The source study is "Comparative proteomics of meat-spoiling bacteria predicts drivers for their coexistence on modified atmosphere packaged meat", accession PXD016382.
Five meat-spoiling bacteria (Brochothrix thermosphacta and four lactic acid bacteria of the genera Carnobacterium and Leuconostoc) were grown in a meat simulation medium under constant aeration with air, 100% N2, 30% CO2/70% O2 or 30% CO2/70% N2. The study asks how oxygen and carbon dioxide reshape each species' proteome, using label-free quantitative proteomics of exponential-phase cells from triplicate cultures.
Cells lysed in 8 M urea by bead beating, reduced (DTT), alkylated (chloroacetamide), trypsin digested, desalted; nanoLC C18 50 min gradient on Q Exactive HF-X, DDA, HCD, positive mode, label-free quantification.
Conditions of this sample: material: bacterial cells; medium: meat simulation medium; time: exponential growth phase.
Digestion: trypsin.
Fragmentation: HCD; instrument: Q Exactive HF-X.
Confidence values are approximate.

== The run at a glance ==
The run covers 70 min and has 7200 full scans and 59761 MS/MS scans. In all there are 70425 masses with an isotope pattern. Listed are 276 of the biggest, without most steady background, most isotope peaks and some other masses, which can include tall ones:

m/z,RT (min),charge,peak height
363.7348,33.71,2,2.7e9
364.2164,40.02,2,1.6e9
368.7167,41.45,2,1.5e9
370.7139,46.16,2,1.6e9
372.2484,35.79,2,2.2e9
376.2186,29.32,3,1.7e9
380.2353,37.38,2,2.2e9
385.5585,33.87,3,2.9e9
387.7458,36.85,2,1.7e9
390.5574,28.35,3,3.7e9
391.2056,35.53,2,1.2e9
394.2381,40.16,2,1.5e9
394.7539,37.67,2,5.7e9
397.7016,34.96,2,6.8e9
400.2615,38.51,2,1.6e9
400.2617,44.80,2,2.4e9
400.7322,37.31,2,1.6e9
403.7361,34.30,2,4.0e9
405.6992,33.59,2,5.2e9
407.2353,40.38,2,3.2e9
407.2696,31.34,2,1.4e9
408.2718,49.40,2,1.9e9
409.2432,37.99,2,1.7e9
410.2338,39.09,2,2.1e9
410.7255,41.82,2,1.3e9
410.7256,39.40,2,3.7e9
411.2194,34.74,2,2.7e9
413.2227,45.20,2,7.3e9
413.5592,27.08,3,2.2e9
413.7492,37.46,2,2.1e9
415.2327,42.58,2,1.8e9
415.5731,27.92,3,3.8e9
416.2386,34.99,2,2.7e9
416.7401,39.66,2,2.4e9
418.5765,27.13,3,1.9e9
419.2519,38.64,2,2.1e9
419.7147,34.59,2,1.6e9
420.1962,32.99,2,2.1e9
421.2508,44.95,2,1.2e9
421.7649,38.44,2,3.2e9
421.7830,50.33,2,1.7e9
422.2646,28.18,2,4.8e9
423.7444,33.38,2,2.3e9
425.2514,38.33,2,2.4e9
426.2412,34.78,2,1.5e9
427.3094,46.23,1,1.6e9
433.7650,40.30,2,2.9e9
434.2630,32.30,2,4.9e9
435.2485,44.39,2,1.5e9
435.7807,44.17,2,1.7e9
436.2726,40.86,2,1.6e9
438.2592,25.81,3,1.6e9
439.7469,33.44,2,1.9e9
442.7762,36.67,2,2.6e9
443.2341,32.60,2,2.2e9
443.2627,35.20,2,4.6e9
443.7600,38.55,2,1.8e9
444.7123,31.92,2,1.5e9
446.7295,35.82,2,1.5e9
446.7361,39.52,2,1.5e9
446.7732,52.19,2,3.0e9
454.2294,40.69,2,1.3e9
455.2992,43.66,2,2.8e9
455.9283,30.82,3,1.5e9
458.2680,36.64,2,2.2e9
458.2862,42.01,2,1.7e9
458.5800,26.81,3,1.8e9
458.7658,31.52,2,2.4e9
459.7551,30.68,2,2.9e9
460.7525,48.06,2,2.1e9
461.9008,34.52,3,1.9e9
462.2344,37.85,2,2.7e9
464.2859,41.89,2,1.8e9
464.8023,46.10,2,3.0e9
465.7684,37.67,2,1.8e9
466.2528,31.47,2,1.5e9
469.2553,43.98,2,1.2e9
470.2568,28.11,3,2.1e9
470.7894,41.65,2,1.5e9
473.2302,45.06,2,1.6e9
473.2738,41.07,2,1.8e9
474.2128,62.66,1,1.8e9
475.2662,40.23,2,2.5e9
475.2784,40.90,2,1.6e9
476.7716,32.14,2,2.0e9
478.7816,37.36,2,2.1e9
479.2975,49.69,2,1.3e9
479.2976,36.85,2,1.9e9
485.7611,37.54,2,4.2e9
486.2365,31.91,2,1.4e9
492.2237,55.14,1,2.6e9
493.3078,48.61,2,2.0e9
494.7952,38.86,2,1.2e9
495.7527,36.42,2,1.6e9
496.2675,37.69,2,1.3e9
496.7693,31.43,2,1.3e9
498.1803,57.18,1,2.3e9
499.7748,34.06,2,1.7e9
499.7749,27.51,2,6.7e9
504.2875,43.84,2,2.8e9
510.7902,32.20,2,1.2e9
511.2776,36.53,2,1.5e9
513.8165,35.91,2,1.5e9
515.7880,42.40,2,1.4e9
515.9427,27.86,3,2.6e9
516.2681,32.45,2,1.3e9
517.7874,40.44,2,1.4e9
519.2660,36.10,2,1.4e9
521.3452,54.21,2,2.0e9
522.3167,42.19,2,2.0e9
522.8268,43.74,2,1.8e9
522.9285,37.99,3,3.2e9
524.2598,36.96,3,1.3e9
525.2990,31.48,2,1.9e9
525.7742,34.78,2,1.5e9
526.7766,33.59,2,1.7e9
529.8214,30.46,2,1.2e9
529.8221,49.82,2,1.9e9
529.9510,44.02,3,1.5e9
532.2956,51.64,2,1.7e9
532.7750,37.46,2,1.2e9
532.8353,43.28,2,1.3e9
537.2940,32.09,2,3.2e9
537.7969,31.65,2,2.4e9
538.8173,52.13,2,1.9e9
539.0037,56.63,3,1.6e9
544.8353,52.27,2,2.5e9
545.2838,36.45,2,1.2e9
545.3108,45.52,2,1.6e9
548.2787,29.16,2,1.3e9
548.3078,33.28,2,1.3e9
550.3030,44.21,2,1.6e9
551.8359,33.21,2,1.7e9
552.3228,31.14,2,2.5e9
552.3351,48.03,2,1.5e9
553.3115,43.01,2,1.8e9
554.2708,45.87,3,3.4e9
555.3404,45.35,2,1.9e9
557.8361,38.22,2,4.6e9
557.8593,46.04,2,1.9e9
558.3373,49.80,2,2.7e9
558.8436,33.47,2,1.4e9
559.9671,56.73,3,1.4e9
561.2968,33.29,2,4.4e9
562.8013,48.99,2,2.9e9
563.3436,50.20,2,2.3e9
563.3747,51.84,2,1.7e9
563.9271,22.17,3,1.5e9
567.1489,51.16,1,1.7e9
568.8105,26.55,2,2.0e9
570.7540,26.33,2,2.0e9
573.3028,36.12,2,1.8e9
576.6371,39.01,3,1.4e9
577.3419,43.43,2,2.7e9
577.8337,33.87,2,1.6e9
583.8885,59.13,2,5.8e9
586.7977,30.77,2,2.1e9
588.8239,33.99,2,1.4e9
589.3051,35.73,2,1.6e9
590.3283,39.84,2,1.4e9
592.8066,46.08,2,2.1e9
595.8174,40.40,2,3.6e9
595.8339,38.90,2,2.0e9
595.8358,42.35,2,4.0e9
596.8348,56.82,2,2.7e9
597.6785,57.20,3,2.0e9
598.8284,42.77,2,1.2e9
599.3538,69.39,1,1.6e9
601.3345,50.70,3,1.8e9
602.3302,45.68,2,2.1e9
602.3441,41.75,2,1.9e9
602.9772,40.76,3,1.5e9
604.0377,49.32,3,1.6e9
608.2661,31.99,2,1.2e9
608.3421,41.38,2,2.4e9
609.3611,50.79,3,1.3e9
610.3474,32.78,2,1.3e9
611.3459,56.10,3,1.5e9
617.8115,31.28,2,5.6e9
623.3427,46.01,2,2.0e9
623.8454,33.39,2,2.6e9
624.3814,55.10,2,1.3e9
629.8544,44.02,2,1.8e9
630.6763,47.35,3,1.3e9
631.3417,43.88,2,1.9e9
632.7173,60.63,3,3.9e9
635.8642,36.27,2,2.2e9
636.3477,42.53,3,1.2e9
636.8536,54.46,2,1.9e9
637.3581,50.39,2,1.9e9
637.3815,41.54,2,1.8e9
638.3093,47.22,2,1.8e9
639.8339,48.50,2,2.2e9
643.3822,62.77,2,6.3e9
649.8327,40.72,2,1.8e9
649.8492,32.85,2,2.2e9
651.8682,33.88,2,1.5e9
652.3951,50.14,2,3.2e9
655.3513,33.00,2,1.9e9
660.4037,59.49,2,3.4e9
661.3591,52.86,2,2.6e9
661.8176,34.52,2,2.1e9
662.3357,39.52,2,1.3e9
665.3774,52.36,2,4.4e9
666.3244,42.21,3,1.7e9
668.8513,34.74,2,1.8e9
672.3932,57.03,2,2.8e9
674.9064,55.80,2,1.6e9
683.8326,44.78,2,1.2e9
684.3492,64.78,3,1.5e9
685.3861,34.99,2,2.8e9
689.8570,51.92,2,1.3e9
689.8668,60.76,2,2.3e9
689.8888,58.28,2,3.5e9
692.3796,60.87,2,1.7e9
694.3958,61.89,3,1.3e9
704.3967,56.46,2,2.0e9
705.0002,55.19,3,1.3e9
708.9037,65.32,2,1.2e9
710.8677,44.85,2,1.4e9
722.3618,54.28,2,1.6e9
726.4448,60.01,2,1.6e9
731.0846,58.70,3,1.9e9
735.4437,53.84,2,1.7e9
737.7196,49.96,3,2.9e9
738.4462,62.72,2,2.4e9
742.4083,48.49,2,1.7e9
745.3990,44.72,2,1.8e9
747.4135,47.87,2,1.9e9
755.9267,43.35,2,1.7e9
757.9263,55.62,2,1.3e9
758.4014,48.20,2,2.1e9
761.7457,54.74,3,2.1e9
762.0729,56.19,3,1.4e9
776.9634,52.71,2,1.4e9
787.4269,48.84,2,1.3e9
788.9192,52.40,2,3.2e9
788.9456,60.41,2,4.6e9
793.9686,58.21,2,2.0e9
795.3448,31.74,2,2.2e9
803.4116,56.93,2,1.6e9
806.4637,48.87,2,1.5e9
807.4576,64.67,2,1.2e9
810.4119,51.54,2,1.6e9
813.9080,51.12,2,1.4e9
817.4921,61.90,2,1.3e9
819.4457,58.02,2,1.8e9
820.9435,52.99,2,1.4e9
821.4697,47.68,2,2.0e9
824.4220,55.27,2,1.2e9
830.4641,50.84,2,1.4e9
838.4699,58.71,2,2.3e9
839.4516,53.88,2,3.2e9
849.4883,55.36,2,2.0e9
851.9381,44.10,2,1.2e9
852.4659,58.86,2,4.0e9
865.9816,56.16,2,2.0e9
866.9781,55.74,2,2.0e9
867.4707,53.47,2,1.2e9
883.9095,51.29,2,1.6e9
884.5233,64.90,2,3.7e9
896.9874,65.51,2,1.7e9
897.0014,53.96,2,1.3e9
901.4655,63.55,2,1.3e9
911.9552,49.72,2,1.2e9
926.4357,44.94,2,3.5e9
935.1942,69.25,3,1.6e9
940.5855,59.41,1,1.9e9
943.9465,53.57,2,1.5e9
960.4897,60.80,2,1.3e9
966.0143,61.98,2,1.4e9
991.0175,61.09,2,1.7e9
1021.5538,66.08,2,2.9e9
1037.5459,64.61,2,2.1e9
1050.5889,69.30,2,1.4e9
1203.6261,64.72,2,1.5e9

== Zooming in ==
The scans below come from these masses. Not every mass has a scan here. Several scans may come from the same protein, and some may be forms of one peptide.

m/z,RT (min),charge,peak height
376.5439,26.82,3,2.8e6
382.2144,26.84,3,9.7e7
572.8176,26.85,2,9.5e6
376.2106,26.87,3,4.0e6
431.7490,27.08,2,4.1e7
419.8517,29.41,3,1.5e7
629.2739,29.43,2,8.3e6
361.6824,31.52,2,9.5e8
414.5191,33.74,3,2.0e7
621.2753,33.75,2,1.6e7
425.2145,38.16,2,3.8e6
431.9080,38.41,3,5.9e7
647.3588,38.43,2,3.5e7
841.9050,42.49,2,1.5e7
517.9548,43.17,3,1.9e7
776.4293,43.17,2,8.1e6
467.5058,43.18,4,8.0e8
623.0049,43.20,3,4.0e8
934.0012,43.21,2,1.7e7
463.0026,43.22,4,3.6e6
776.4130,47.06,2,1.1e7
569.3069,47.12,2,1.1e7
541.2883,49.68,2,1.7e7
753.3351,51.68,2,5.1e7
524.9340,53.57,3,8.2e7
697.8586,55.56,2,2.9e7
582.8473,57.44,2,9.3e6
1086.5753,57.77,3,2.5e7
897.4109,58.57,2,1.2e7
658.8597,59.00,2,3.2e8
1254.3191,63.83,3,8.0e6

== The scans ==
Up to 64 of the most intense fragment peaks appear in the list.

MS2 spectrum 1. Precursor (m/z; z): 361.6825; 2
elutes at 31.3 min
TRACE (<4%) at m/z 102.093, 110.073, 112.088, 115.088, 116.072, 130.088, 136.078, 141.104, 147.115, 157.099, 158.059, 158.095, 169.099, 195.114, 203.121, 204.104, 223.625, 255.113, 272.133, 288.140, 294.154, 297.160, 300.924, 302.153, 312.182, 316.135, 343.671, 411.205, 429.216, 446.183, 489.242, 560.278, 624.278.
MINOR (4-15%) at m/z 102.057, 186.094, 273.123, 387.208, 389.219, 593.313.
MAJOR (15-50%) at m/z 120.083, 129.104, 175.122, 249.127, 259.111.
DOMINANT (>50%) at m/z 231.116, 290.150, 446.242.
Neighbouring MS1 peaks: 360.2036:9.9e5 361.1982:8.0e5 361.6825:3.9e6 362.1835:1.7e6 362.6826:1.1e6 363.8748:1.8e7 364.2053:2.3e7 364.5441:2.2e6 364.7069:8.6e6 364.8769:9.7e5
Possible identities: none found

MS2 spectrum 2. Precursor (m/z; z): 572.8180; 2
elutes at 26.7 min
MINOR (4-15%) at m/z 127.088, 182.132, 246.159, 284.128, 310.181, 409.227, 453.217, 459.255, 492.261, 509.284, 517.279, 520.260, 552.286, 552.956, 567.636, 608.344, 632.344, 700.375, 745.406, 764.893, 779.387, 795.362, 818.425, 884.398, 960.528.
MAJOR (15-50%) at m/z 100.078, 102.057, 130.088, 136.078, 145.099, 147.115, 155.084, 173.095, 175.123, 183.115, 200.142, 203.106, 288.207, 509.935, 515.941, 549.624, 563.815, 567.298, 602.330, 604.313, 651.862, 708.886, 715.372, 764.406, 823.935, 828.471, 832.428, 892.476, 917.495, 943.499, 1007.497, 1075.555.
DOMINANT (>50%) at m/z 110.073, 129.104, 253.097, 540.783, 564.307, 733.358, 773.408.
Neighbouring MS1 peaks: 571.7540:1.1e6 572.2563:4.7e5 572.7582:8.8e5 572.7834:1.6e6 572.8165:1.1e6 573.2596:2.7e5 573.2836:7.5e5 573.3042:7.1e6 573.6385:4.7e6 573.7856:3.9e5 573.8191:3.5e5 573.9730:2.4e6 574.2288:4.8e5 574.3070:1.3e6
Possible identities: {"QVTAHVQAYK": "99%"}
From: Uroporphyrinogen decarboxylase (hemE, A0A1D2LR59)
Identified fragments: H immonium (110.073); y1-H2O (129.104); y1-NH3 (130.088); Y immonium (136.078); y1 (147.115); a2 (200.142); y2 (310.181); b8-H2O²⁺ (409.227); y8²⁺ (459.255); y4 (509.284); b5-NH3 (520.260); prec-H2O²⁺ (563.815); prec-NH3²⁺ (564.307); y5 (608.344); y6 (745.406); b7 (764.406); b8-NH3 (818.425); y8 (917.495)

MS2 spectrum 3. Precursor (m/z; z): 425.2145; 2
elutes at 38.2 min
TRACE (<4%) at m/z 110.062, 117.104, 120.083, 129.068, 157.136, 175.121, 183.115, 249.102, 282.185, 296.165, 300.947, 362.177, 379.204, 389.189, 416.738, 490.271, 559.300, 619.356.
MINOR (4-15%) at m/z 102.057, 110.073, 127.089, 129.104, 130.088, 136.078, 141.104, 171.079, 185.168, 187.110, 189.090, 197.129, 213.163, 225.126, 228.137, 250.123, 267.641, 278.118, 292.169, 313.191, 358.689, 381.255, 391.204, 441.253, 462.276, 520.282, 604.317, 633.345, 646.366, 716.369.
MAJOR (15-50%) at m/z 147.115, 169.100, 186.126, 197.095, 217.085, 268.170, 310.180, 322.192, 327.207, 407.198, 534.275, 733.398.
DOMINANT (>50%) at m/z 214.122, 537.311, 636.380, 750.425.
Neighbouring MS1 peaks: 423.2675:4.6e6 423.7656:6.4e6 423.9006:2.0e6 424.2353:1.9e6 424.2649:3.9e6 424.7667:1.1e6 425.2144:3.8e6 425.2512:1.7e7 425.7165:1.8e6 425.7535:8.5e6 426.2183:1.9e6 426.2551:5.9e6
Possible identities: {"TDVPDFR": "30%"}
From: Large ribosomal subunit protein bL19 (rplS, A0A1D2L9U0), if the peptide is right
Identified fragments: F immonium (120.083); y1 (175.121); a2 (189.090); b2 (217.085); y4²⁺ (267.641); y2 (322.192); y4 (534.275); y5 (633.345)

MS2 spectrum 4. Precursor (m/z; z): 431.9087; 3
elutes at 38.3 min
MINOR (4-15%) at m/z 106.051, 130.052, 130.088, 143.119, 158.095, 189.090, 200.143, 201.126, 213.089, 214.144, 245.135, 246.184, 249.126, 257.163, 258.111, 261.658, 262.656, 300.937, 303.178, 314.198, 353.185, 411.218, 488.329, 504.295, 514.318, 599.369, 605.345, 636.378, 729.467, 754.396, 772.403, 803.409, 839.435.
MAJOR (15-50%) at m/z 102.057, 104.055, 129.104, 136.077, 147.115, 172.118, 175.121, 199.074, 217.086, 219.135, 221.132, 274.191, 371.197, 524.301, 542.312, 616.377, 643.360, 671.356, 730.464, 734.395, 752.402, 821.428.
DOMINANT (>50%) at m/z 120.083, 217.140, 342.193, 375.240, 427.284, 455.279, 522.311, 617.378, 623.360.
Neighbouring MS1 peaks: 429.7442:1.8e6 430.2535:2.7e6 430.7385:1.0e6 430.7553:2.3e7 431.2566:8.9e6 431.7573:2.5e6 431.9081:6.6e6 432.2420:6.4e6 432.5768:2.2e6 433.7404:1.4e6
Possible identities: {"RGAGISETFTVR": "99%"}
From: Large ribosomal subunit protein bL19 (rplS, A0A1D2L9U0)
Identified fragments: E immonium (102.057); F immonium (120.083); y1-NH3 (158.095); y1 (175.121); int. SE-CO (189.090); int. SE-H2O (199.074); int. IS (201.126); int. SE (217.086); b5-H2O²⁺ (219.135); int. TF-CO (221.132); int. TF (249.126); y2-NH3 (257.163); y4²⁺ (261.658); b6-H2O²⁺ (262.656); y2 (274.191); y5-H2O²⁺ (303.178); a4 (314.198); b4 (342.193); y3 (375.240); y7-H2O²⁺ (411.218); a5 (427.284); b5 (455.279); y4-H2O (504.295); a6 (514.318); y4 (522.311); b6-H2O (524.301); b6 (542.312); y5-H2O (605.345); y5 (623.360); a7 (643.360); b7 (671.356); y6-H2O (734.395); y6 (752.402); b8-H2O (754.396); b8 (772.403); y7-H2O (821.428); y7 (839.435)

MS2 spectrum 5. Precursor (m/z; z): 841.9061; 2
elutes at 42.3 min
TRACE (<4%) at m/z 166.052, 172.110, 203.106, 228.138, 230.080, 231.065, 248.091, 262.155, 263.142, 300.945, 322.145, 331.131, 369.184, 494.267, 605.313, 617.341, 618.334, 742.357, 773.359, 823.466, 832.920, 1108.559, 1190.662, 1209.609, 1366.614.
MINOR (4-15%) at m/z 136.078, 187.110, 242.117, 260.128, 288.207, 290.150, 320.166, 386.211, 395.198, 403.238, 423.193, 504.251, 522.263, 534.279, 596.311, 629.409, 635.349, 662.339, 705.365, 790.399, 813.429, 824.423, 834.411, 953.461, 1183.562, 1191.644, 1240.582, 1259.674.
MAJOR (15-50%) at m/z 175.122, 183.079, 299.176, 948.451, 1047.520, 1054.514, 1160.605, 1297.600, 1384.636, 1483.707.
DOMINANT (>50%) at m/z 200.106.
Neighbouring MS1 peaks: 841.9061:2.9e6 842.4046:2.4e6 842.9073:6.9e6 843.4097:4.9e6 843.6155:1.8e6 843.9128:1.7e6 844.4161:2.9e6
Possible identities: {"AQVSGGETYQQMLDR": "99%"}
From: Putative phosphoglycerate mutase (BTBSAS_60053, A0A2X0Q2N4)
Identified fragments: Y immonium (136.078); a2 (172.110); y1 (175.122); b2-NH3 (183.079); int. VS (187.110); b2 (200.106); int. QV (228.138); y2 (290.150); b3 (299.176); int. SGGE (331.131); b4-NH3 (369.184); b4 (386.211); y3 (403.238); y4 (534.279); y5 (662.339); y13²⁺ (742.357); y6 (790.399); y7 (953.461); y8 (1054.514); y9 (1183.562); y10 (1240.582); y11 (1297.600); y12-H2O (1366.614); y12 (1384.636); y13 (1483.707)

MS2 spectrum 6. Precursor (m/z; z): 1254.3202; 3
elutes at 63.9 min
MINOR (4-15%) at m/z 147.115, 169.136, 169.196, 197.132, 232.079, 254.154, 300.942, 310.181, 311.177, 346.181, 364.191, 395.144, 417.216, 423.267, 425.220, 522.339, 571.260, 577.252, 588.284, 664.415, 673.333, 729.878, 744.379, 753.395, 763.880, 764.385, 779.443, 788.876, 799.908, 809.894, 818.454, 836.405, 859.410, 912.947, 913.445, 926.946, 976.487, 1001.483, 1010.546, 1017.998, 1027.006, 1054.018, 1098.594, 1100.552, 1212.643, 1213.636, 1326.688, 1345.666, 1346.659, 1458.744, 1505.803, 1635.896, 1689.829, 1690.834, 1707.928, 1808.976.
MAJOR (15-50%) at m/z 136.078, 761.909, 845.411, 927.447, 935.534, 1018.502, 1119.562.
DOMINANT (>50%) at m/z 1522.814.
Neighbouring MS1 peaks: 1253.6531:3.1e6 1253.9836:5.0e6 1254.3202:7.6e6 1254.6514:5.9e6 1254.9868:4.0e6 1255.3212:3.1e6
Possible identities: {"YSLFEITHQPELC(cam)AYVTALPVNNYGVDAAVLYK via the M+2 peak": "99%"}
From: Uroporphyrinogen decarboxylase (hemE, A0A1D2LR59)
Identified fragments: Y immonium (136.078); y1 (147.115); int. PV-CO (169.136); int. PV (197.132); int. C(cam)A (232.079); y2 (310.181); int. PVN (311.177); b3-H2O (346.181); b3 (364.191); int. C(cam)AY (395.144); y3 (423.267); int. PVNN (425.220); y4 (522.339); int. PELC(cam)A (571.260); int. PVNNY (588.284); y6 (664.415); b11²⁺ (673.333); b12²⁺ (729.878); b6 (753.395); y14²⁺ (761.909); y7 (779.443); b13²⁺ (809.894); y15²⁺ (818.454); b14-H2O²⁺ (836.405); b14²⁺ (845.411); b15²⁺ (926.946); b15²⁺ M+1 (927.447); y9 (935.534); b16²⁺ (976.487); b17-H2O²⁺ (1017.998); b17-NH3²⁺ (1018.502); b17²⁺ (1027.006); b18-NH3²⁺ (1054.018); y10 (1098.594); b9 (1119.562); y11 (1212.643); y11 M+1 (1213.636); y12 (1326.688); b11 (1345.666); b11 M+1 (1346.659); b12 (1458.744); y14 (1522.814); y15 (1635.896); b14 (1689.829); b14 M+1 (1690.834)

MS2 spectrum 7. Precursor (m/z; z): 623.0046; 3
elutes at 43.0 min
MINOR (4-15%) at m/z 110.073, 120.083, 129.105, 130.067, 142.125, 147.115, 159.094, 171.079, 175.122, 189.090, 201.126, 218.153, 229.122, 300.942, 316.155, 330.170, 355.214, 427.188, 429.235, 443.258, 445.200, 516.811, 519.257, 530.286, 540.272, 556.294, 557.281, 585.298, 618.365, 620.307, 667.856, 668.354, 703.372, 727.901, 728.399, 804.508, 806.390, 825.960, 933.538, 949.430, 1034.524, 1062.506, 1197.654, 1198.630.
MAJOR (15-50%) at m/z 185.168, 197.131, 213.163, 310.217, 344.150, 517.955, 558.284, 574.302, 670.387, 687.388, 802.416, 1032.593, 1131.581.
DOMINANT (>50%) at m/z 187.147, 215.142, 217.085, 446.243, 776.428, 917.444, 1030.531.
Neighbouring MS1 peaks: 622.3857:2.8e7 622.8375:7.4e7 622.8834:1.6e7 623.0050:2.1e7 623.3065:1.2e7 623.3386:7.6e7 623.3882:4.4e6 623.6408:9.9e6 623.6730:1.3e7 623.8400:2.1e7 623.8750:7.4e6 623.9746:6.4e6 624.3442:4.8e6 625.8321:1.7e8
Possible identities: {"TDVPDFRPGDTVIVHAK": "90%"}
From: Large ribosomal subunit protein bL19 (rplS, A0A1D2L9U0)
Identified fragments: H immonium (110.073); F immonium (120.083); y1-H2O (129.105); y1 (147.115); a2 (189.090); y2-NH3 (201.126); b2 (217.085); y2 (218.153); b3 (316.155); y3 (355.214); y14³⁺ (517.955); y12²⁺ (670.387); y13²⁺ (727.901); y13²⁺ M+1 (728.399); y14²⁺ (776.428); y15²⁺ (825.960)

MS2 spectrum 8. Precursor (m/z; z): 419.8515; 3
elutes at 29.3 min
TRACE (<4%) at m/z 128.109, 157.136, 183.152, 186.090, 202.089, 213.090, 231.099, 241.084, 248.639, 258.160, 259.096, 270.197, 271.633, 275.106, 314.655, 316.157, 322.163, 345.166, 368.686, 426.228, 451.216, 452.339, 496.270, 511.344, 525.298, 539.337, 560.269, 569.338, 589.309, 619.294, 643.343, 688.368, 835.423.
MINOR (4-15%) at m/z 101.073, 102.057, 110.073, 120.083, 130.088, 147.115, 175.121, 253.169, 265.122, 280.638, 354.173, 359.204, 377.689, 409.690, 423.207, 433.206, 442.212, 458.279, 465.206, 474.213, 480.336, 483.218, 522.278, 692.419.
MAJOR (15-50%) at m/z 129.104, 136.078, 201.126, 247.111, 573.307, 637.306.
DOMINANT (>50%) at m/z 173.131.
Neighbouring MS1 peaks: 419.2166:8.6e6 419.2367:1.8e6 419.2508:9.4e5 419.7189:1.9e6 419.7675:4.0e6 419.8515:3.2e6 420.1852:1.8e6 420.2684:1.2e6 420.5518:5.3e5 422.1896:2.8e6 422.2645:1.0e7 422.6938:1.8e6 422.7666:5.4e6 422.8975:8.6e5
Possible identities: {"EYEEFHTM(ox)R": "99%"}
From: Putative phosphoglycerate mutase (BTBSAS_60053, A0A2X0Q2N4)
Identified fragments: a1 (102.057); H immonium (110.073); F immonium (120.083); Y immonium (136.078); y1 (175.121); y4-CH4SO²⁺ (248.639); y2-CH4SO (258.160); a2 (265.122); y4-H2O²⁺ (271.633); b2-H2O (275.106); y4²⁺ (280.638); y5-H2O²⁺ (345.166); y5²⁺ (354.173); y6-H2O²⁺ (409.690); y3 (423.207); y7-CH4SO²⁺ (451.216); y7-H2O²⁺ (474.213); y7²⁺ (483.218); y4-CH4SO (496.270); y4 (560.269); y5-CH4SO (643.343)

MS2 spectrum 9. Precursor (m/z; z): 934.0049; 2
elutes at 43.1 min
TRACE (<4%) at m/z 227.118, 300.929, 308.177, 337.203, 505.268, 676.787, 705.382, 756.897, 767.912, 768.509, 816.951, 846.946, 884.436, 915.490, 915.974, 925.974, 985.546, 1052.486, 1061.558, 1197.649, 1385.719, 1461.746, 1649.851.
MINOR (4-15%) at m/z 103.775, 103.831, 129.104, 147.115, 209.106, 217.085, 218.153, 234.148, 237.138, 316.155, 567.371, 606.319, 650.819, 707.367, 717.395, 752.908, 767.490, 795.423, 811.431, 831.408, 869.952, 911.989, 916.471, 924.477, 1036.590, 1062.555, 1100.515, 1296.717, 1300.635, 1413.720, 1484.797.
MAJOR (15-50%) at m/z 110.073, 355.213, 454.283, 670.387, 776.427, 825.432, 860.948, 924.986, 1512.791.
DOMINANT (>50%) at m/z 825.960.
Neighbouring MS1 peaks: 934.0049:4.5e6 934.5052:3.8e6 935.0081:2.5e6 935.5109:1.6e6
The same neutral mass as scan 7, in a different charge state and at about the same time. Recurring here: scan 7's b2, b3, y1, y2, y3, y12²⁺, y14²⁺ and y15²⁺.
Possible identities: {"TDVPDFRPGDTVIVHAK": "99%"}
From: Large ribosomal subunit protein bL19 (rplS, A0A1D2L9U0)
Identified fragments: H immonium (110.073); y1-H2O (129.104); y1 (147.115); int. HA (209.106); b2 (217.085); y2 (218.153); int. VH (237.138); int. VHA (308.177); b3 (316.155); y3-H2O (337.203); y3 (355.213); y4 (454.283); y5 (567.371); b12²⁺ (650.819); y12²⁺ (670.387); b13²⁺ (707.367); b14²⁺ (756.897); y7 (767.490); y14-NH3²⁺ (767.912); y14²⁺ (776.427); y15-H2O²⁺ (816.951); b15²⁺ (825.432); y15²⁺ (825.960); b7 (831.408); b16²⁺ (860.948); y10 (1036.590); b10 (1100.515); b12 (1300.635); a13 (1385.719); b13 (1413.720); a14 (1484.797); b14 (1512.791); b15 (1649.851)
Likely interfering peptide: EFKDNGIDAVAVTGDVSK (2+), giving y2 (234.148); y5 (505.268); y6 (606.319); y7 (705.382); y11 (1061.558)

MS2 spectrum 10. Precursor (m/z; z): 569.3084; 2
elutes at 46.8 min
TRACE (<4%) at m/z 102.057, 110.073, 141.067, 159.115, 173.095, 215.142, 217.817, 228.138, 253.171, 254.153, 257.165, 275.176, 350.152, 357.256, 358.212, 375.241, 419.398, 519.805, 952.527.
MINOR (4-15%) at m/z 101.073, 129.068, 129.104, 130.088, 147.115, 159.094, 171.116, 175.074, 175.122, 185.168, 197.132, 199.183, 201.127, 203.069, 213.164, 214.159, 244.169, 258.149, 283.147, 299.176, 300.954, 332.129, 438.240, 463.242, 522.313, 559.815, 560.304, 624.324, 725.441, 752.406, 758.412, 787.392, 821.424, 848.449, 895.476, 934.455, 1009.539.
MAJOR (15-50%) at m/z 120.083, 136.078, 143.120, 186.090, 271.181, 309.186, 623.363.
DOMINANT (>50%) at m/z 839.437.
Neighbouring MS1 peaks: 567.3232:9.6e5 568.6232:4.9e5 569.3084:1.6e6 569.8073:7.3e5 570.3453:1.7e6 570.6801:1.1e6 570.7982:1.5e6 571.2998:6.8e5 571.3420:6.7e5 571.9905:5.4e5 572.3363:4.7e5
Relative to scan 4, the neutral mass is about 156.10 Da lighter. Recurring here: scan 4's y1, y3, y4, y5, y6 and y7. Moved by the same mass: that scan's b4 to 186.090 (b3 here), b5 to 299.176 (b4 here).
Possible identities: {"GAGISETFTVR": "99%"}
From: Large ribosomal subunit protein bL19 (rplS, A0A1D2L9U0)
Identified fragments: a2 (101.073); E immonium (102.057); F immonium (120.083); b2 (129.068); int. GI-CO (143.120); int. GI (171.116); y1 (175.122); b3 (186.090); int. IS (201.127); y2-NH3 (257.165); int. GIS (258.149); a4 (271.181); b4 (299.176); y3-NH3 (358.212); y3 (375.241); y4 (522.313); prec-H2O²⁺ (560.304); y5 (623.363); y6 (752.406); y7-H2O (821.424); y7 (839.437); y8 (952.527); y9 (1009.539)

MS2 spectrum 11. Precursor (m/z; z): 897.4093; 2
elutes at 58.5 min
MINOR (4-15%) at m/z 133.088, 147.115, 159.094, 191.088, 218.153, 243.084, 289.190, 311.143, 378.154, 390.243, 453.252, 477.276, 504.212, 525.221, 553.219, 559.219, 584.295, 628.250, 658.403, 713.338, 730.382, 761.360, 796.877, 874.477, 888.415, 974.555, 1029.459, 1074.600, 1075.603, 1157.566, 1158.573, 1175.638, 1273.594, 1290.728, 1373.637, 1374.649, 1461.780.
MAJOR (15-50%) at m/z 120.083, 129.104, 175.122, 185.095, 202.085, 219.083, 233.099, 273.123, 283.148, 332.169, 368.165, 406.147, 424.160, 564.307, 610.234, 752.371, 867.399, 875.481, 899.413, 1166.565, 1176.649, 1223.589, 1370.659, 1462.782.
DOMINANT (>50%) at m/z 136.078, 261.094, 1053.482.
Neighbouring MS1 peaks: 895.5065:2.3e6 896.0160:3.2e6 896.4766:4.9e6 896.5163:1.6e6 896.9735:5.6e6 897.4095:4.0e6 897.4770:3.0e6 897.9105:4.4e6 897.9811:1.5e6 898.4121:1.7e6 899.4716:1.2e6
Possible identities: {"EMYFGIWDGMSSTAAK": "99%"}
From: Putative phosphoglycerate mutase (BTBSAS_60053, A0A2X0Q2N4)
Identified fragments: F immonium (120.083); y1-H2O (129.104); Y immonium (136.078); y1 (147.115); W immonium (159.094); y2 (218.153); a2 (233.099); b2-H2O (243.084); b2 (261.094); int. YF-CO (283.148); y3 (289.190); int. YF (311.143); int. YFG (368.165); y4 (390.243); b3-H2O (406.147); b3 (424.160); y5 (477.276); b4-H2O (553.219); y6 (564.307); b5 (628.250); y8 (752.371); y9 (867.399); y10 (1053.482); y11 (1166.565); y12 (1223.589); y13 (1370.659)
Likely interfering peptide: M(ox)ALGDLTTVTEDLQIR (2+), giving y1 (175.122); b2 (219.083); b3 (332.169); y7 (874.477); y9 (1074.600); y10 (1175.638)

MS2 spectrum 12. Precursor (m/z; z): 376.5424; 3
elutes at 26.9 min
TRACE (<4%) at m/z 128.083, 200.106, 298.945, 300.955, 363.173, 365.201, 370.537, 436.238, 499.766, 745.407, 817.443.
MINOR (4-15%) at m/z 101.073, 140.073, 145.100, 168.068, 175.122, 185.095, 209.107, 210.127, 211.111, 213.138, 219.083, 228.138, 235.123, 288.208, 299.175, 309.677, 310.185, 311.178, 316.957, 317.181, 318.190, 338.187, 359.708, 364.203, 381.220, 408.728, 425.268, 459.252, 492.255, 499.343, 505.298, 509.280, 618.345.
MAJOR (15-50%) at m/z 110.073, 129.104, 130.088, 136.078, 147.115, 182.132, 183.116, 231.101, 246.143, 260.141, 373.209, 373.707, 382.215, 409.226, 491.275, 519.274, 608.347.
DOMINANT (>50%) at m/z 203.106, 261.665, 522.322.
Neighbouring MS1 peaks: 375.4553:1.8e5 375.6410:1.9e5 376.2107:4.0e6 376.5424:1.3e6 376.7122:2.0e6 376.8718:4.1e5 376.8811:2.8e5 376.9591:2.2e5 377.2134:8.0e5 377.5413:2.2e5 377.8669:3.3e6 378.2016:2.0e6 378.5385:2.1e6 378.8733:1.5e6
Relative to scan 2, this peptide measures about 17.02 Da lighter. The peaks in common include scan 2's y1, y4, y5, y6 and y8²⁺.
Possible identities: {"(pyro)-QVTAHVQAYK": "90%"}
From: Uroporphyrinogen decarboxylase (hemE, A0A1D2LR59)
Identified fragments: Q immonium (101.073); H immonium (110.073); y1-H2O (129.104); y1-NH3 (130.088); Y immonium (136.078); y1 (147.115); a2 (183.116); b2 (211.111); int. VQA (299.175); int. QAY (363.173); int. HVQ (365.201); prec-H2O³⁺ (370.537); y6²⁺ (373.209); y3 (381.220); y7²⁺ (408.728); int. VTAH (409.226); int. AHVQ (436.238); y8²⁺ (459.252); y4-NH3 (492.255); y4 (509.280); y5 (608.347); y6 (745.407)

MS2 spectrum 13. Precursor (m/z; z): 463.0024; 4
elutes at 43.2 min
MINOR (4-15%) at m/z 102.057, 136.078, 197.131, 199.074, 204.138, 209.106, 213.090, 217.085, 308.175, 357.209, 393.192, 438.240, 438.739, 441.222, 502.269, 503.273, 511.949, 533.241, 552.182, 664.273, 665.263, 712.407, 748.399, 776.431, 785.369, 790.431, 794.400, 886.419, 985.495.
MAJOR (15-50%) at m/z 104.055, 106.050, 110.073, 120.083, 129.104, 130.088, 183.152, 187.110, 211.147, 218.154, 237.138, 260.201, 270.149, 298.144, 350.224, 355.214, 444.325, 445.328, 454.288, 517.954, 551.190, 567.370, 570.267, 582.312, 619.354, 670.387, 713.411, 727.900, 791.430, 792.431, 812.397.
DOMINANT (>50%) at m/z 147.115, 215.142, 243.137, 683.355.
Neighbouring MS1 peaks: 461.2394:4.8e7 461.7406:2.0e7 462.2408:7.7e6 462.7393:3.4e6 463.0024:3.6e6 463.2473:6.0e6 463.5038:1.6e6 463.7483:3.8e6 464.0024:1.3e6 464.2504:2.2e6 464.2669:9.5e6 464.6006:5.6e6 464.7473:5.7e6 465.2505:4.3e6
Compared with scan 7, this peptide measures about 18.01 Da lighter. The peaks in common include scan 7's y1, y2, y3, y12²⁺, y13²⁺, y14²⁺ and y14³⁺. Moved by the same mass: scan 7's b2 to 199.074, b3 to 298.144.
Possible identities: {"TD(-h2o)VPDFRPGDTVIVHAK": "55%", "T(-h2o)DVPDFRPGDTVIVHAK": "20%"}
From: Large ribosomal subunit protein bL19 (rplS, A0A1D2L9U0), if the peptide is right
Identified fragments under the best match: H immonium (110.073); F immonium (120.083); y1-H2O (129.104); y1-NH3 (130.088); y1 (147.115); b2 (199.074); y2 (218.154); a3 (270.149); b3 (298.144); int. VHA (308.175); int. IVH (350.224); y3 (355.214); y4 (454.288); y14³⁺ (517.954); b10-NH3²⁺ (533.241); y5 (567.370); y12²⁺ (670.387); y13²⁺ (727.900); y14²⁺ (776.431)

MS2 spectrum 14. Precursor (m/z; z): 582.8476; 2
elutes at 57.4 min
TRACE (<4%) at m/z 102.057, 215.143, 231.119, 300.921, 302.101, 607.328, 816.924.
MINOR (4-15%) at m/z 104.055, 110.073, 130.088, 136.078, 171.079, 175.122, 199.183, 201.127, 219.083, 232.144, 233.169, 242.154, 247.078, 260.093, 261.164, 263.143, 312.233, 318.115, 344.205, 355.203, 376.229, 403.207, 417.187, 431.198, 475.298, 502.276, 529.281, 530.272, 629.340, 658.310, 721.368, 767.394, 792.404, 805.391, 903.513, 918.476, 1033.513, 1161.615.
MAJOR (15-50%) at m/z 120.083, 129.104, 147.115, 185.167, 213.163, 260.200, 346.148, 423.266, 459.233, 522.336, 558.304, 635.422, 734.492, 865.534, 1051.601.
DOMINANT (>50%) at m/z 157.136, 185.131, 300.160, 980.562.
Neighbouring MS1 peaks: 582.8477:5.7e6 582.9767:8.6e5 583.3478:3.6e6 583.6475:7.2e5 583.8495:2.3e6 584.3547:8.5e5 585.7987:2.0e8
Possible identities: {"LADMVIVYLK": "99%"}
From: Uroporphyrinogen decarboxylase (hemE, A0A1D2LR59)
Identified fragments: M immonium (104.055); y1-H2O (129.104); y1-NH3 (130.088); Y immonium (136.078); y1 (147.115); a2 (157.136); b2 (185.131); int. VI-CO (185.167); int. VI (213.163); int. DM-CO (219.083); int. MV (231.119); int. DM (247.078); y2 (260.200); int. VY (263.143); b3 (300.160); int. VIV (312.233); int. ADM (318.115); int. MVI (344.205); int. DMV (346.148); int. IVY (376.229); a4 (403.207); int. ADMV (417.187); y3 (423.266); b4 (431.198); int. DMVI (459.233); int. VIVY (475.298); a5 (502.276); y4 (522.336); b5 (530.272); y5 (635.422); y6 (734.492); y7 (865.534); y8 (980.562); y9 (1051.601)

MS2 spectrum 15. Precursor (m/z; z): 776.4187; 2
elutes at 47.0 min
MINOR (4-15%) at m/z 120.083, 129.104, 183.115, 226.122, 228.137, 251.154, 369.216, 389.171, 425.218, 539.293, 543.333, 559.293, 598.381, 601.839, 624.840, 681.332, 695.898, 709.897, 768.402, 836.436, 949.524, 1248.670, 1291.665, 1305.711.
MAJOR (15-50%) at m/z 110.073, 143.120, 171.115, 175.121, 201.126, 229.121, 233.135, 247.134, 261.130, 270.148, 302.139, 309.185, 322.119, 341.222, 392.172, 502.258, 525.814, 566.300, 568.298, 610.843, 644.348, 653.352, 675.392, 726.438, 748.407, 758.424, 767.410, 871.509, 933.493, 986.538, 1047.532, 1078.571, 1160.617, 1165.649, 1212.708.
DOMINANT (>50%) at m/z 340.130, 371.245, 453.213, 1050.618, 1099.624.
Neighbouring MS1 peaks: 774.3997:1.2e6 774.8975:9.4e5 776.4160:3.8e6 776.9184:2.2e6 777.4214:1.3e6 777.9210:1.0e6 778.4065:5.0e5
Possible identities: {"EVNKIDHLEGLGLD": "90%"}
From: Putative phosphoglycerate mutase (BTBSAS_60053, A0A2X0Q2N4)
Identified fragments: H immonium (110.073); a2 (201.126); b2 (229.121); y2 (247.134); b10-H2O²⁺ (559.293); b10²⁺ (568.298); b11²⁺ (624.840); b12-H2O²⁺ (644.348); b12²⁺ (653.352); b13²⁺ (709.897); prec-H2O²⁺ (767.410); b7 (836.436); b8 (949.524); b9 (1078.571); b11 (1248.670)
Likely interfering peptide: DSHIIDITNPALSR (2+), giving y1 (175.121); b3 (340.130); b4 (453.213); y5 (543.333); b5 (566.300); b6 (681.332); y7 (758.424); y8 (871.509); y9 (986.538); y10 (1099.624); y11 (1212.708)

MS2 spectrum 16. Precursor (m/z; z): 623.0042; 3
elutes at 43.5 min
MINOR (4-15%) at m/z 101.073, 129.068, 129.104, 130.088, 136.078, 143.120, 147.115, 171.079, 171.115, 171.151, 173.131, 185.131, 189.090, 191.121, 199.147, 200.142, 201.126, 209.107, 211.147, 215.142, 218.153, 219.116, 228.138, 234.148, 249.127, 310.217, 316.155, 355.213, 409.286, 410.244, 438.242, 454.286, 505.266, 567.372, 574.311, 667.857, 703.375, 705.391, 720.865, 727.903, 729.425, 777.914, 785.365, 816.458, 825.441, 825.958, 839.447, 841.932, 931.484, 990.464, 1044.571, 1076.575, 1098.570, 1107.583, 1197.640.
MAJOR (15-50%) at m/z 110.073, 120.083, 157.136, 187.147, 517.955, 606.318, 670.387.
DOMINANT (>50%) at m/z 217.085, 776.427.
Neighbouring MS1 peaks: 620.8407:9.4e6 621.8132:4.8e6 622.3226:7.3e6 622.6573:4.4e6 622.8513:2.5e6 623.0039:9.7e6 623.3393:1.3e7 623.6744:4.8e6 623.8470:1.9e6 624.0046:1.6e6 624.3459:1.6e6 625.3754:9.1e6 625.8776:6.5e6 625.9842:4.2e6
Same precursor as scan 7 and at about the same time. Recurring here: scan 7's y1, y2, y3, y12²⁺, y13²⁺, y14²⁺, y14³⁺ and y15²⁺.
Possible identities: {"TDVPDFRPGDTVIVHAK": "99%"}
From: Large ribosomal subunit protein bL19 (rplS, A0A1D2L9U0)
Identified fragments: H immonium (110.073); F immonium (120.083); y1-H2O (129.104); y1-NH3 (130.088); y1 (147.115); a2 (189.090); y2-H2O (200.142); y2-NH3 (201.126); int. HA (209.107); b2 (217.085); y2 (218.153); b3 (316.155); y3 (355.213); y4 (454.286); y14³⁺ (517.955); y5 (567.372); y12²⁺ (670.387); y13²⁺ (727.903); y14²⁺ (776.427); y15²⁺ (825.958)
Likely interfering peptide: EFKDNGIDAVAVTGDVSK (3+), giving y2 (234.148); y5 (505.266); y6 (606.318); y7 (705.391); b9 (990.464)

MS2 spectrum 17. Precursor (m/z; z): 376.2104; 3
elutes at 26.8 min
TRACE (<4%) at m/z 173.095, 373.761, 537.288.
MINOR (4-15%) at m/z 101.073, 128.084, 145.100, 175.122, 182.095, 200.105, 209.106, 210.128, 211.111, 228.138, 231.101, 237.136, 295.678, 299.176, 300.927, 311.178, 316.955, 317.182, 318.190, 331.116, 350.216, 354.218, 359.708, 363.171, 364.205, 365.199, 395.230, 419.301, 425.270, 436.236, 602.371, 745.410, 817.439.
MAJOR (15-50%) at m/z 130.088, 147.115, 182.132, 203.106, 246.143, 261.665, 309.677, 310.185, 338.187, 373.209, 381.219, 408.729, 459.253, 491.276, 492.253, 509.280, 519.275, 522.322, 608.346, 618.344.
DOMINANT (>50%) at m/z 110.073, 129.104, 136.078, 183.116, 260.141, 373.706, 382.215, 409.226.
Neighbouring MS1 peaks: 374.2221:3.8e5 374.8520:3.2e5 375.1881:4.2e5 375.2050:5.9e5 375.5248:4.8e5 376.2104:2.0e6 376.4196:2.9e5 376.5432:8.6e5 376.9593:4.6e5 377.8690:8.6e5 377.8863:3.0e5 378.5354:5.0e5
Compared with scan 2, the neutral mass is about 18.01 Da lighter. Recurring here: that scan's y1, y4, y5 and y6.
Possible identities: {"QVT(-h2o)AHVQAYK": "90%"}
From: Uroporphyrinogen decarboxylase (hemE, A0A1D2LR59)
Identified fragments: a1 (101.073); H immonium (110.073); y1-H2O (129.104); y1-NH3 (130.088); Y immonium (136.078); y1 (147.115); int. VT(-h2o) (183.116); int. QA (200.105); int. AH (209.106); b2-H2O (210.128); b2-NH3 (211.111); b2 (228.138); int. HV (237.136); b5²⁺ (260.141); int. VQA (299.176); b6²⁺ (309.677); b3 (311.178); a4 (354.218); int. QAY (363.171); b4-H2O (364.205); int. HVQ (365.199); y6²⁺ (373.209); b7²⁺ (373.706); y3 (381.219); b4 (382.215); y7²⁺ (408.729); b8²⁺ (409.226); int. AHVQ (436.236); a5 (491.276); y4-NH3 (492.253); y4 (509.280); b5 (519.275); y5 (608.346); b6 (618.344); y6 (745.410); b8 (817.439)

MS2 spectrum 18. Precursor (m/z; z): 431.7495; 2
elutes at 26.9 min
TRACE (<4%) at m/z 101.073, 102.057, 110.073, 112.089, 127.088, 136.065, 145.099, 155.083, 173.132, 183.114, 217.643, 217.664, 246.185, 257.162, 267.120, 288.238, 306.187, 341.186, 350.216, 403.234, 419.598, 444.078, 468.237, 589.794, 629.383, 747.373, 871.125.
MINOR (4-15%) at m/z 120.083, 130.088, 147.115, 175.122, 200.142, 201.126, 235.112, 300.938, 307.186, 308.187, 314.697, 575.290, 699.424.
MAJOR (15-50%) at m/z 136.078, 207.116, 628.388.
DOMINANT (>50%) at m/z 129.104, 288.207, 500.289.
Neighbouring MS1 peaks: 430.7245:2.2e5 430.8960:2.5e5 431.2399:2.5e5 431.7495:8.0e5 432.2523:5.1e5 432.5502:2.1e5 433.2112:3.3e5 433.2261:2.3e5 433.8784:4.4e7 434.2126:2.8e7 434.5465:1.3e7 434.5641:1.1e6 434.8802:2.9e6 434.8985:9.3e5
Possible identities: {"YAKPDLR": "99%"}
From: Putative phosphoglycerate mutase (BTBSAS_60053, A0A2X0Q2N4)
Identified fragments: R-NH3 immonium (112.089); Y immonium (136.078); y1 (175.122); int. AK (200.142); a2 (207.116); b2 (235.112); y2 (288.207); y5-NH3²⁺ (306.187); y5²⁺ (314.697); int. KPD (341.186); y6²⁺ (350.216); y3 (403.234); y4 (500.289); b5 (575.290); y5 (628.388); y6 (699.424)

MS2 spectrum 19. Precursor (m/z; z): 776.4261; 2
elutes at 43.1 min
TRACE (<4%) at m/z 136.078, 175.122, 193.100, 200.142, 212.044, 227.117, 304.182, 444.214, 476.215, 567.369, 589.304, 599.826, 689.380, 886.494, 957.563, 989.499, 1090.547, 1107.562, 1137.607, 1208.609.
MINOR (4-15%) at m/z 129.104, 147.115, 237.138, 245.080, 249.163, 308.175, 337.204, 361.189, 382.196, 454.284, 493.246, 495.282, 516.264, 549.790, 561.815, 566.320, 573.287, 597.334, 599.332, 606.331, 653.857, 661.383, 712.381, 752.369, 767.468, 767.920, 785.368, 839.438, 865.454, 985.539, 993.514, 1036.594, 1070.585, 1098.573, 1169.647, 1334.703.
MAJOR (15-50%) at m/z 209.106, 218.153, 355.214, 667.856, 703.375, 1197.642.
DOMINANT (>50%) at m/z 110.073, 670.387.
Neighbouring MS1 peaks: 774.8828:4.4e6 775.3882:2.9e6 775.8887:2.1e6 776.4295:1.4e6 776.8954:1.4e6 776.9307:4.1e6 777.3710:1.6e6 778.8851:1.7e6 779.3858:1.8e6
Relative to scan 16, this peptide measures about 315.15 Da lighter. The two peak together, so the shorter may have broken off the longer in the ion source. Shared peaks include that scan's y1, y2, y3, y4, y5 and y12²⁺.
Possible identities: {"PDFRPGDTVIVHAK": "99%"}
From: Large ribosomal subunit protein bL19 (rplS, A0A1D2L9U0)
Identified fragments: H immonium (110.073); y1-H2O (129.104); y1 (147.115); y2-H2O (200.142); int. HA (209.106); y2 (218.153); int. VH (237.138); int. FR (304.182); int. VHA (308.175); y3-H2O (337.204); y3 (355.214); y4 (454.284); b9²⁺ (493.246); b4 (516.264); b10²⁺ (549.790); y5 (567.369); y12-H2O²⁺ (661.383); b12²⁺ (667.856); y12²⁺ (670.387); b13²⁺ (703.375); prec-NH3²⁺ (767.920); b7 (785.368); y10 (1036.594); a10 (1070.585); b10 (1098.573); a11 (1169.647); b11 (1197.642); b12 (1334.703)

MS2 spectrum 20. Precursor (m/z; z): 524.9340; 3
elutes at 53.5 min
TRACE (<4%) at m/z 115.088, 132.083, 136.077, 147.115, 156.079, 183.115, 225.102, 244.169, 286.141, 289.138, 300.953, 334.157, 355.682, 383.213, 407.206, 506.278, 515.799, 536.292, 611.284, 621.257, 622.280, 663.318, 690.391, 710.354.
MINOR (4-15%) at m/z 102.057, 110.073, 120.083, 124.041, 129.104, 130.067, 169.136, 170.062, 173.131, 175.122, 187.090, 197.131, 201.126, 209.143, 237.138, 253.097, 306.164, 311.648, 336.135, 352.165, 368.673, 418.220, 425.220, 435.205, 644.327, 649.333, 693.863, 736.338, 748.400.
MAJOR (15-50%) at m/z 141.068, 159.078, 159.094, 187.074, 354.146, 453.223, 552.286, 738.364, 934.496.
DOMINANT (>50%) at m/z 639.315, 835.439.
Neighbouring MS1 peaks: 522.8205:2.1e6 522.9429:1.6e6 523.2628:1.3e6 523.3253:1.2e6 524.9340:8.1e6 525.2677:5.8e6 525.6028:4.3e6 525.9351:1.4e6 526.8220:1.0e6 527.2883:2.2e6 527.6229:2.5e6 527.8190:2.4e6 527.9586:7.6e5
Possible identities: {"GEVTDHVPVWFMR": "99%"}
From: Uroporphyrinogen decarboxylase (hemE, A0A1D2LR59)
Identified fragments: E immonium (102.057); H immonium (110.073); F immonium (120.083); a2 (159.078); W immonium (159.094); int. VP-CO (169.136); int. VT-CO (173.131); y1 (175.122); int. VT-H2O (183.115); b2 (187.074); int. VP (197.131); int. VT (201.126); int. HV-CO (209.143); int. DH-CO (225.102); int. HV (237.138); int. DH (253.097); b3 (286.141); y2-NH3 (289.138); y2 (306.164); y4-NH3²⁺ (311.648); int. WF (334.157); int. TDH-H2O (336.135); int. DHV (352.165); int. TDH (354.146); int. PVW (383.213); y6²⁺ (418.220); y3 (453.223); y8²⁺ (536.292); b6-H2O (621.257); y4-NH3 (622.280); y4 (639.315); y10²⁺ (644.327); y11²⁺ (693.863); a7 (710.354); b7 (738.364); y6 (835.439); y7 (934.496)

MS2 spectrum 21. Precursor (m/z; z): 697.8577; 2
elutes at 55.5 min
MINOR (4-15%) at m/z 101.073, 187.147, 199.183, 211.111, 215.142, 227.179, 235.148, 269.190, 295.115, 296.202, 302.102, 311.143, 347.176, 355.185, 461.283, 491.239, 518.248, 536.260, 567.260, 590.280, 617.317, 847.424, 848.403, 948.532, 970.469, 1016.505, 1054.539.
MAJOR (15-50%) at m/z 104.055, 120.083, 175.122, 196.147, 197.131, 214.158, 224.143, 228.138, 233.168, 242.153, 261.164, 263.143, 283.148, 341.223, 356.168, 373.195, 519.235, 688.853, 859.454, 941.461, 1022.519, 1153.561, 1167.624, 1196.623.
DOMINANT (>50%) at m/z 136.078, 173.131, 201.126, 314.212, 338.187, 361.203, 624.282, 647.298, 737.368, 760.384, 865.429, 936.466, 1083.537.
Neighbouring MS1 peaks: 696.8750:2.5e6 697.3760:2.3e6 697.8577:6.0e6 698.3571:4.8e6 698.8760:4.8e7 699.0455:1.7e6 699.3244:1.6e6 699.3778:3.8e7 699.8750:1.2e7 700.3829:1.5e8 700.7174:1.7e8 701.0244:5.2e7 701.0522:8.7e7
Possible identities: {"QLMYVLGGGDWR": "99%"}
From: Putative phosphoglycerate mutase (BTBSAS_60053, A0A2X0Q2N4)
Identified fragments: a1 (101.073); M immonium (104.055); Y immonium (136.078); y1 (175.122); a2 (214.158); b2-H2O (224.143); int. LGG (228.138); int. YV-CO (235.148); b2 (242.153); int. YV (263.143); int. MY (295.115); b3-H2O (355.185); b3-NH3 (356.168); y2 (361.203); b3 (373.195); b4-H2O (518.248); b4-NH3 (519.235); b4 (536.260); y5 (590.280); b5-H2O (617.317); y6 (647.298); prec-H2O²⁺ (688.853); y7 (760.384); y8 (859.454); b10-H2O (1016.505); y9 (1022.519); y10 (1153.561)

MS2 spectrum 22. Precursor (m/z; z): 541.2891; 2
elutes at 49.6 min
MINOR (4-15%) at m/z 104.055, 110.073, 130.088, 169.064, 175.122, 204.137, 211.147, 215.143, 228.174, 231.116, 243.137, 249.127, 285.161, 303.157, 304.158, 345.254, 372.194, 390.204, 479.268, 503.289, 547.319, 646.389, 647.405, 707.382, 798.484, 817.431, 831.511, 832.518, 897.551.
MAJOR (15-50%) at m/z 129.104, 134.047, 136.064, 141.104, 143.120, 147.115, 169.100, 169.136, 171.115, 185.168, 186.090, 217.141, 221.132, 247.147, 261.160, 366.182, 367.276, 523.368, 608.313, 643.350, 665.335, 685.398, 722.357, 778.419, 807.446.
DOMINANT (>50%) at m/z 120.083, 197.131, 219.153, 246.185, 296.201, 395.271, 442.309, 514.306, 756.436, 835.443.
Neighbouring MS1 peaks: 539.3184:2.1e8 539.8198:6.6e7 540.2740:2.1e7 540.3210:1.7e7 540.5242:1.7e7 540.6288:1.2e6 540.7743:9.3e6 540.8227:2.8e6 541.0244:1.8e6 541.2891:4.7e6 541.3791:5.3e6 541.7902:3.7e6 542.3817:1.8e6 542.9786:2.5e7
Against scan 15, the neutral mass is about 470.26 Da lighter. Moved by the same mass: that scan's b7 to 366.182 (b3 here), b8 to 479.268 (b4 here), b9 to 608.313 (b5 here), b11 to 778.419 (b7 here).
Possible identities: {"IDHLEGLGLD": "99%"}
From: Putative phosphoglycerate mutase (BTBSAS_60053, A0A2X0Q2N4)
Identified fragments: H immonium (110.073); y1 (134.047); y3 (304.158); b3 (366.182); b4 (479.268); b5 (608.313); b6 (665.335); b7 (778.419); a8 (807.446); b8-H2O (817.431); b8 (835.443)

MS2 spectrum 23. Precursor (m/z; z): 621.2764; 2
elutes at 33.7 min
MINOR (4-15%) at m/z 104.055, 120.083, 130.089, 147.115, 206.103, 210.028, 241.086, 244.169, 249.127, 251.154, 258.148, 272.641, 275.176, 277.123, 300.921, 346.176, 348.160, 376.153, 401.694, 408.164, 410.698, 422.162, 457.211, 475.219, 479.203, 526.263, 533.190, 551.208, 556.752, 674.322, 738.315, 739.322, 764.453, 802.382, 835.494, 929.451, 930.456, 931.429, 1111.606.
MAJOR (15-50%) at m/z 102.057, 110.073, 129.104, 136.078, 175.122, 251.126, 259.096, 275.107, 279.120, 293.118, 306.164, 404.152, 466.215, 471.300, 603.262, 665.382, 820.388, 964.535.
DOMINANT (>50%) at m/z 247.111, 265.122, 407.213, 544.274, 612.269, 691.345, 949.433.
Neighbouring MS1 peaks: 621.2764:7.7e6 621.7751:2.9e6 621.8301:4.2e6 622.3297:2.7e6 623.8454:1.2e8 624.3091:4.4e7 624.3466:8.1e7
Compared with scan 8, the neutral mass is about 15.99 Da lighter. Shared peaks include that scan's y1. Shifted by that mass, divided by the ion's charge: that scan's y3 to 407.213, y4 to 544.274, y4²⁺ to 272.641, y5²⁺ to 346.176, y7²⁺ to 475.219.
Possible identities: {"EYEEFHTMR": "99%"}
From: Putative phosphoglycerate mutase (BTBSAS_60053, A0A2X0Q2N4)
Identified fragments: a1 (102.057); M immonium (104.055); H immonium (110.073); F immonium (120.083); Y immonium (136.078); y1 (175.122); int. EE-H2O (241.086); int. EF-CO (249.127); int. EE (259.096); a2 (265.122); y4²⁺ (272.641); b2-H2O (275.107); int. EF (277.123); b2 (293.118); y2 (306.164); y5²⁺ (346.176); y6-H2O²⁺ (401.694); b3-H2O (404.152); y3 (407.213); y6²⁺ (410.698); b3 (422.162); y7-H2O²⁺ (466.215); y7²⁺ (475.219); y4-H2O (526.263); b4-H2O (533.190); y4 (544.274); b4 (551.208); y8²⁺ (556.752); prec-H2O²⁺ (612.269); y5-NH3 (674.322); y5 (691.345); y6-H2O (802.382); y6 (820.388); y7-H2O (931.429); y7 (949.433)

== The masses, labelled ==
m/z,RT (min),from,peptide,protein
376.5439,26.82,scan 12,(pyro)-QVTAHVQAYK,hemE
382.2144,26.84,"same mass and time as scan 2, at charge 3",QVTAHVQAYK,hemE
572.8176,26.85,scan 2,QVTAHVQAYK,hemE
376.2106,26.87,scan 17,QVT(-h2o)AHVQAYK,hemE
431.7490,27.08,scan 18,YAKPDLR,Putative phosphoglycerate mutase (A0A2X0Q2N4)
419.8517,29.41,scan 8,EYEEFHTM(ox)R,Putative phosphoglycerate mutase (A0A2X0Q2N4)
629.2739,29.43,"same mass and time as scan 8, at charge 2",EYEEFHTM(ox)R,Putative phosphoglycerate mutase (A0A2X0Q2N4)
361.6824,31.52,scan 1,not assigned,-
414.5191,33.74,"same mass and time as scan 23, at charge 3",EYEEFHTMR,Putative phosphoglycerate mutase (A0A2X0Q2N4)
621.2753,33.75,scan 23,EYEEFHTMR,Putative phosphoglycerate mutase (A0A2X0Q2N4)
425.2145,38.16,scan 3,TDVPDFR (only a guess),"rplS, if the peptide is right"
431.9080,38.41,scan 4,RGAGISETFTVR,rplS
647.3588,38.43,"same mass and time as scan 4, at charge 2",RGAGISETFTVR,rplS
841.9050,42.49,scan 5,AQVSGGETYQQMLDR,Putative phosphoglycerate mutase (A0A2X0Q2N4)
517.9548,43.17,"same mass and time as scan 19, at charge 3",PDFRPGDTVIVHAK,rplS
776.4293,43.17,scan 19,PDFRPGDTVIVHAK,rplS
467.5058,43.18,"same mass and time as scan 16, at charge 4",TDVPDFRPGDTVIVHAK,rplS
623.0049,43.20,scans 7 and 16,TDVPDFRPGDTVIVHAK,rplS
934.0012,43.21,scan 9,TDVPDFRPGDTVIVHAK,rplS
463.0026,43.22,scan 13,TD(-h2o)VPDFRPGDTVIVHAK (uncertain),"rplS, if the peptide is right"
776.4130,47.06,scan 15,EVNKIDHLEGLGLD,Putative phosphoglycerate mutase (A0A2X0Q2N4)
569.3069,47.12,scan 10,GAGISETFTVR,rplS
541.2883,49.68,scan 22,IDHLEGLGLD,Putative phosphoglycerate mutase (A0A2X0Q2N4)
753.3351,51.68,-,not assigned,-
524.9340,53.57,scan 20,GEVTDHVPVWFMR,hemE
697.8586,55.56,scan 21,QLMYVLGGGDWR,Putative phosphoglycerate mutase (A0A2X0Q2N4)
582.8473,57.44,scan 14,LADMVIVYLK,hemE
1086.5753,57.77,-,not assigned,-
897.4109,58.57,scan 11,EMYFGIWDGMSSTAAK,Putative phosphoglycerate mutase (A0A2X0Q2N4)
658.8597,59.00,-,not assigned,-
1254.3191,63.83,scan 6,YSLFEITHQPELC(cam)AYVTALPVNNYGVDAAVLYK via the M+2 peak,hemE

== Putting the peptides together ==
- Scans 2, 6, 12, 14, 17 and 20: 4 peptides of Uroporphyrinogen decarboxylase (hemE, A0A1D2LR59). These scans cover residues 18-30, 46-78, 186-195 and 336-345 of its 349 residues.
- Scans 4, 7, 9, 10, 16 and 19: 4 peptides of Large ribosomal subunit protein bL19 (rplS, A0A1D2L9U0). These scans cover residues 14-30 and 50-61 of its 114 residues. Scans 3 and 13 may belong here too.
- Scans 5, 8, 11, 15, 18, 21, 22 and 23: 7 peptides of Putative phosphoglycerate mutase (BTBSAS_60053, A0A2X0Q2N4). These scans cover residues 79-110, 118-132, 160-171 and 199-212 of its 212 residues.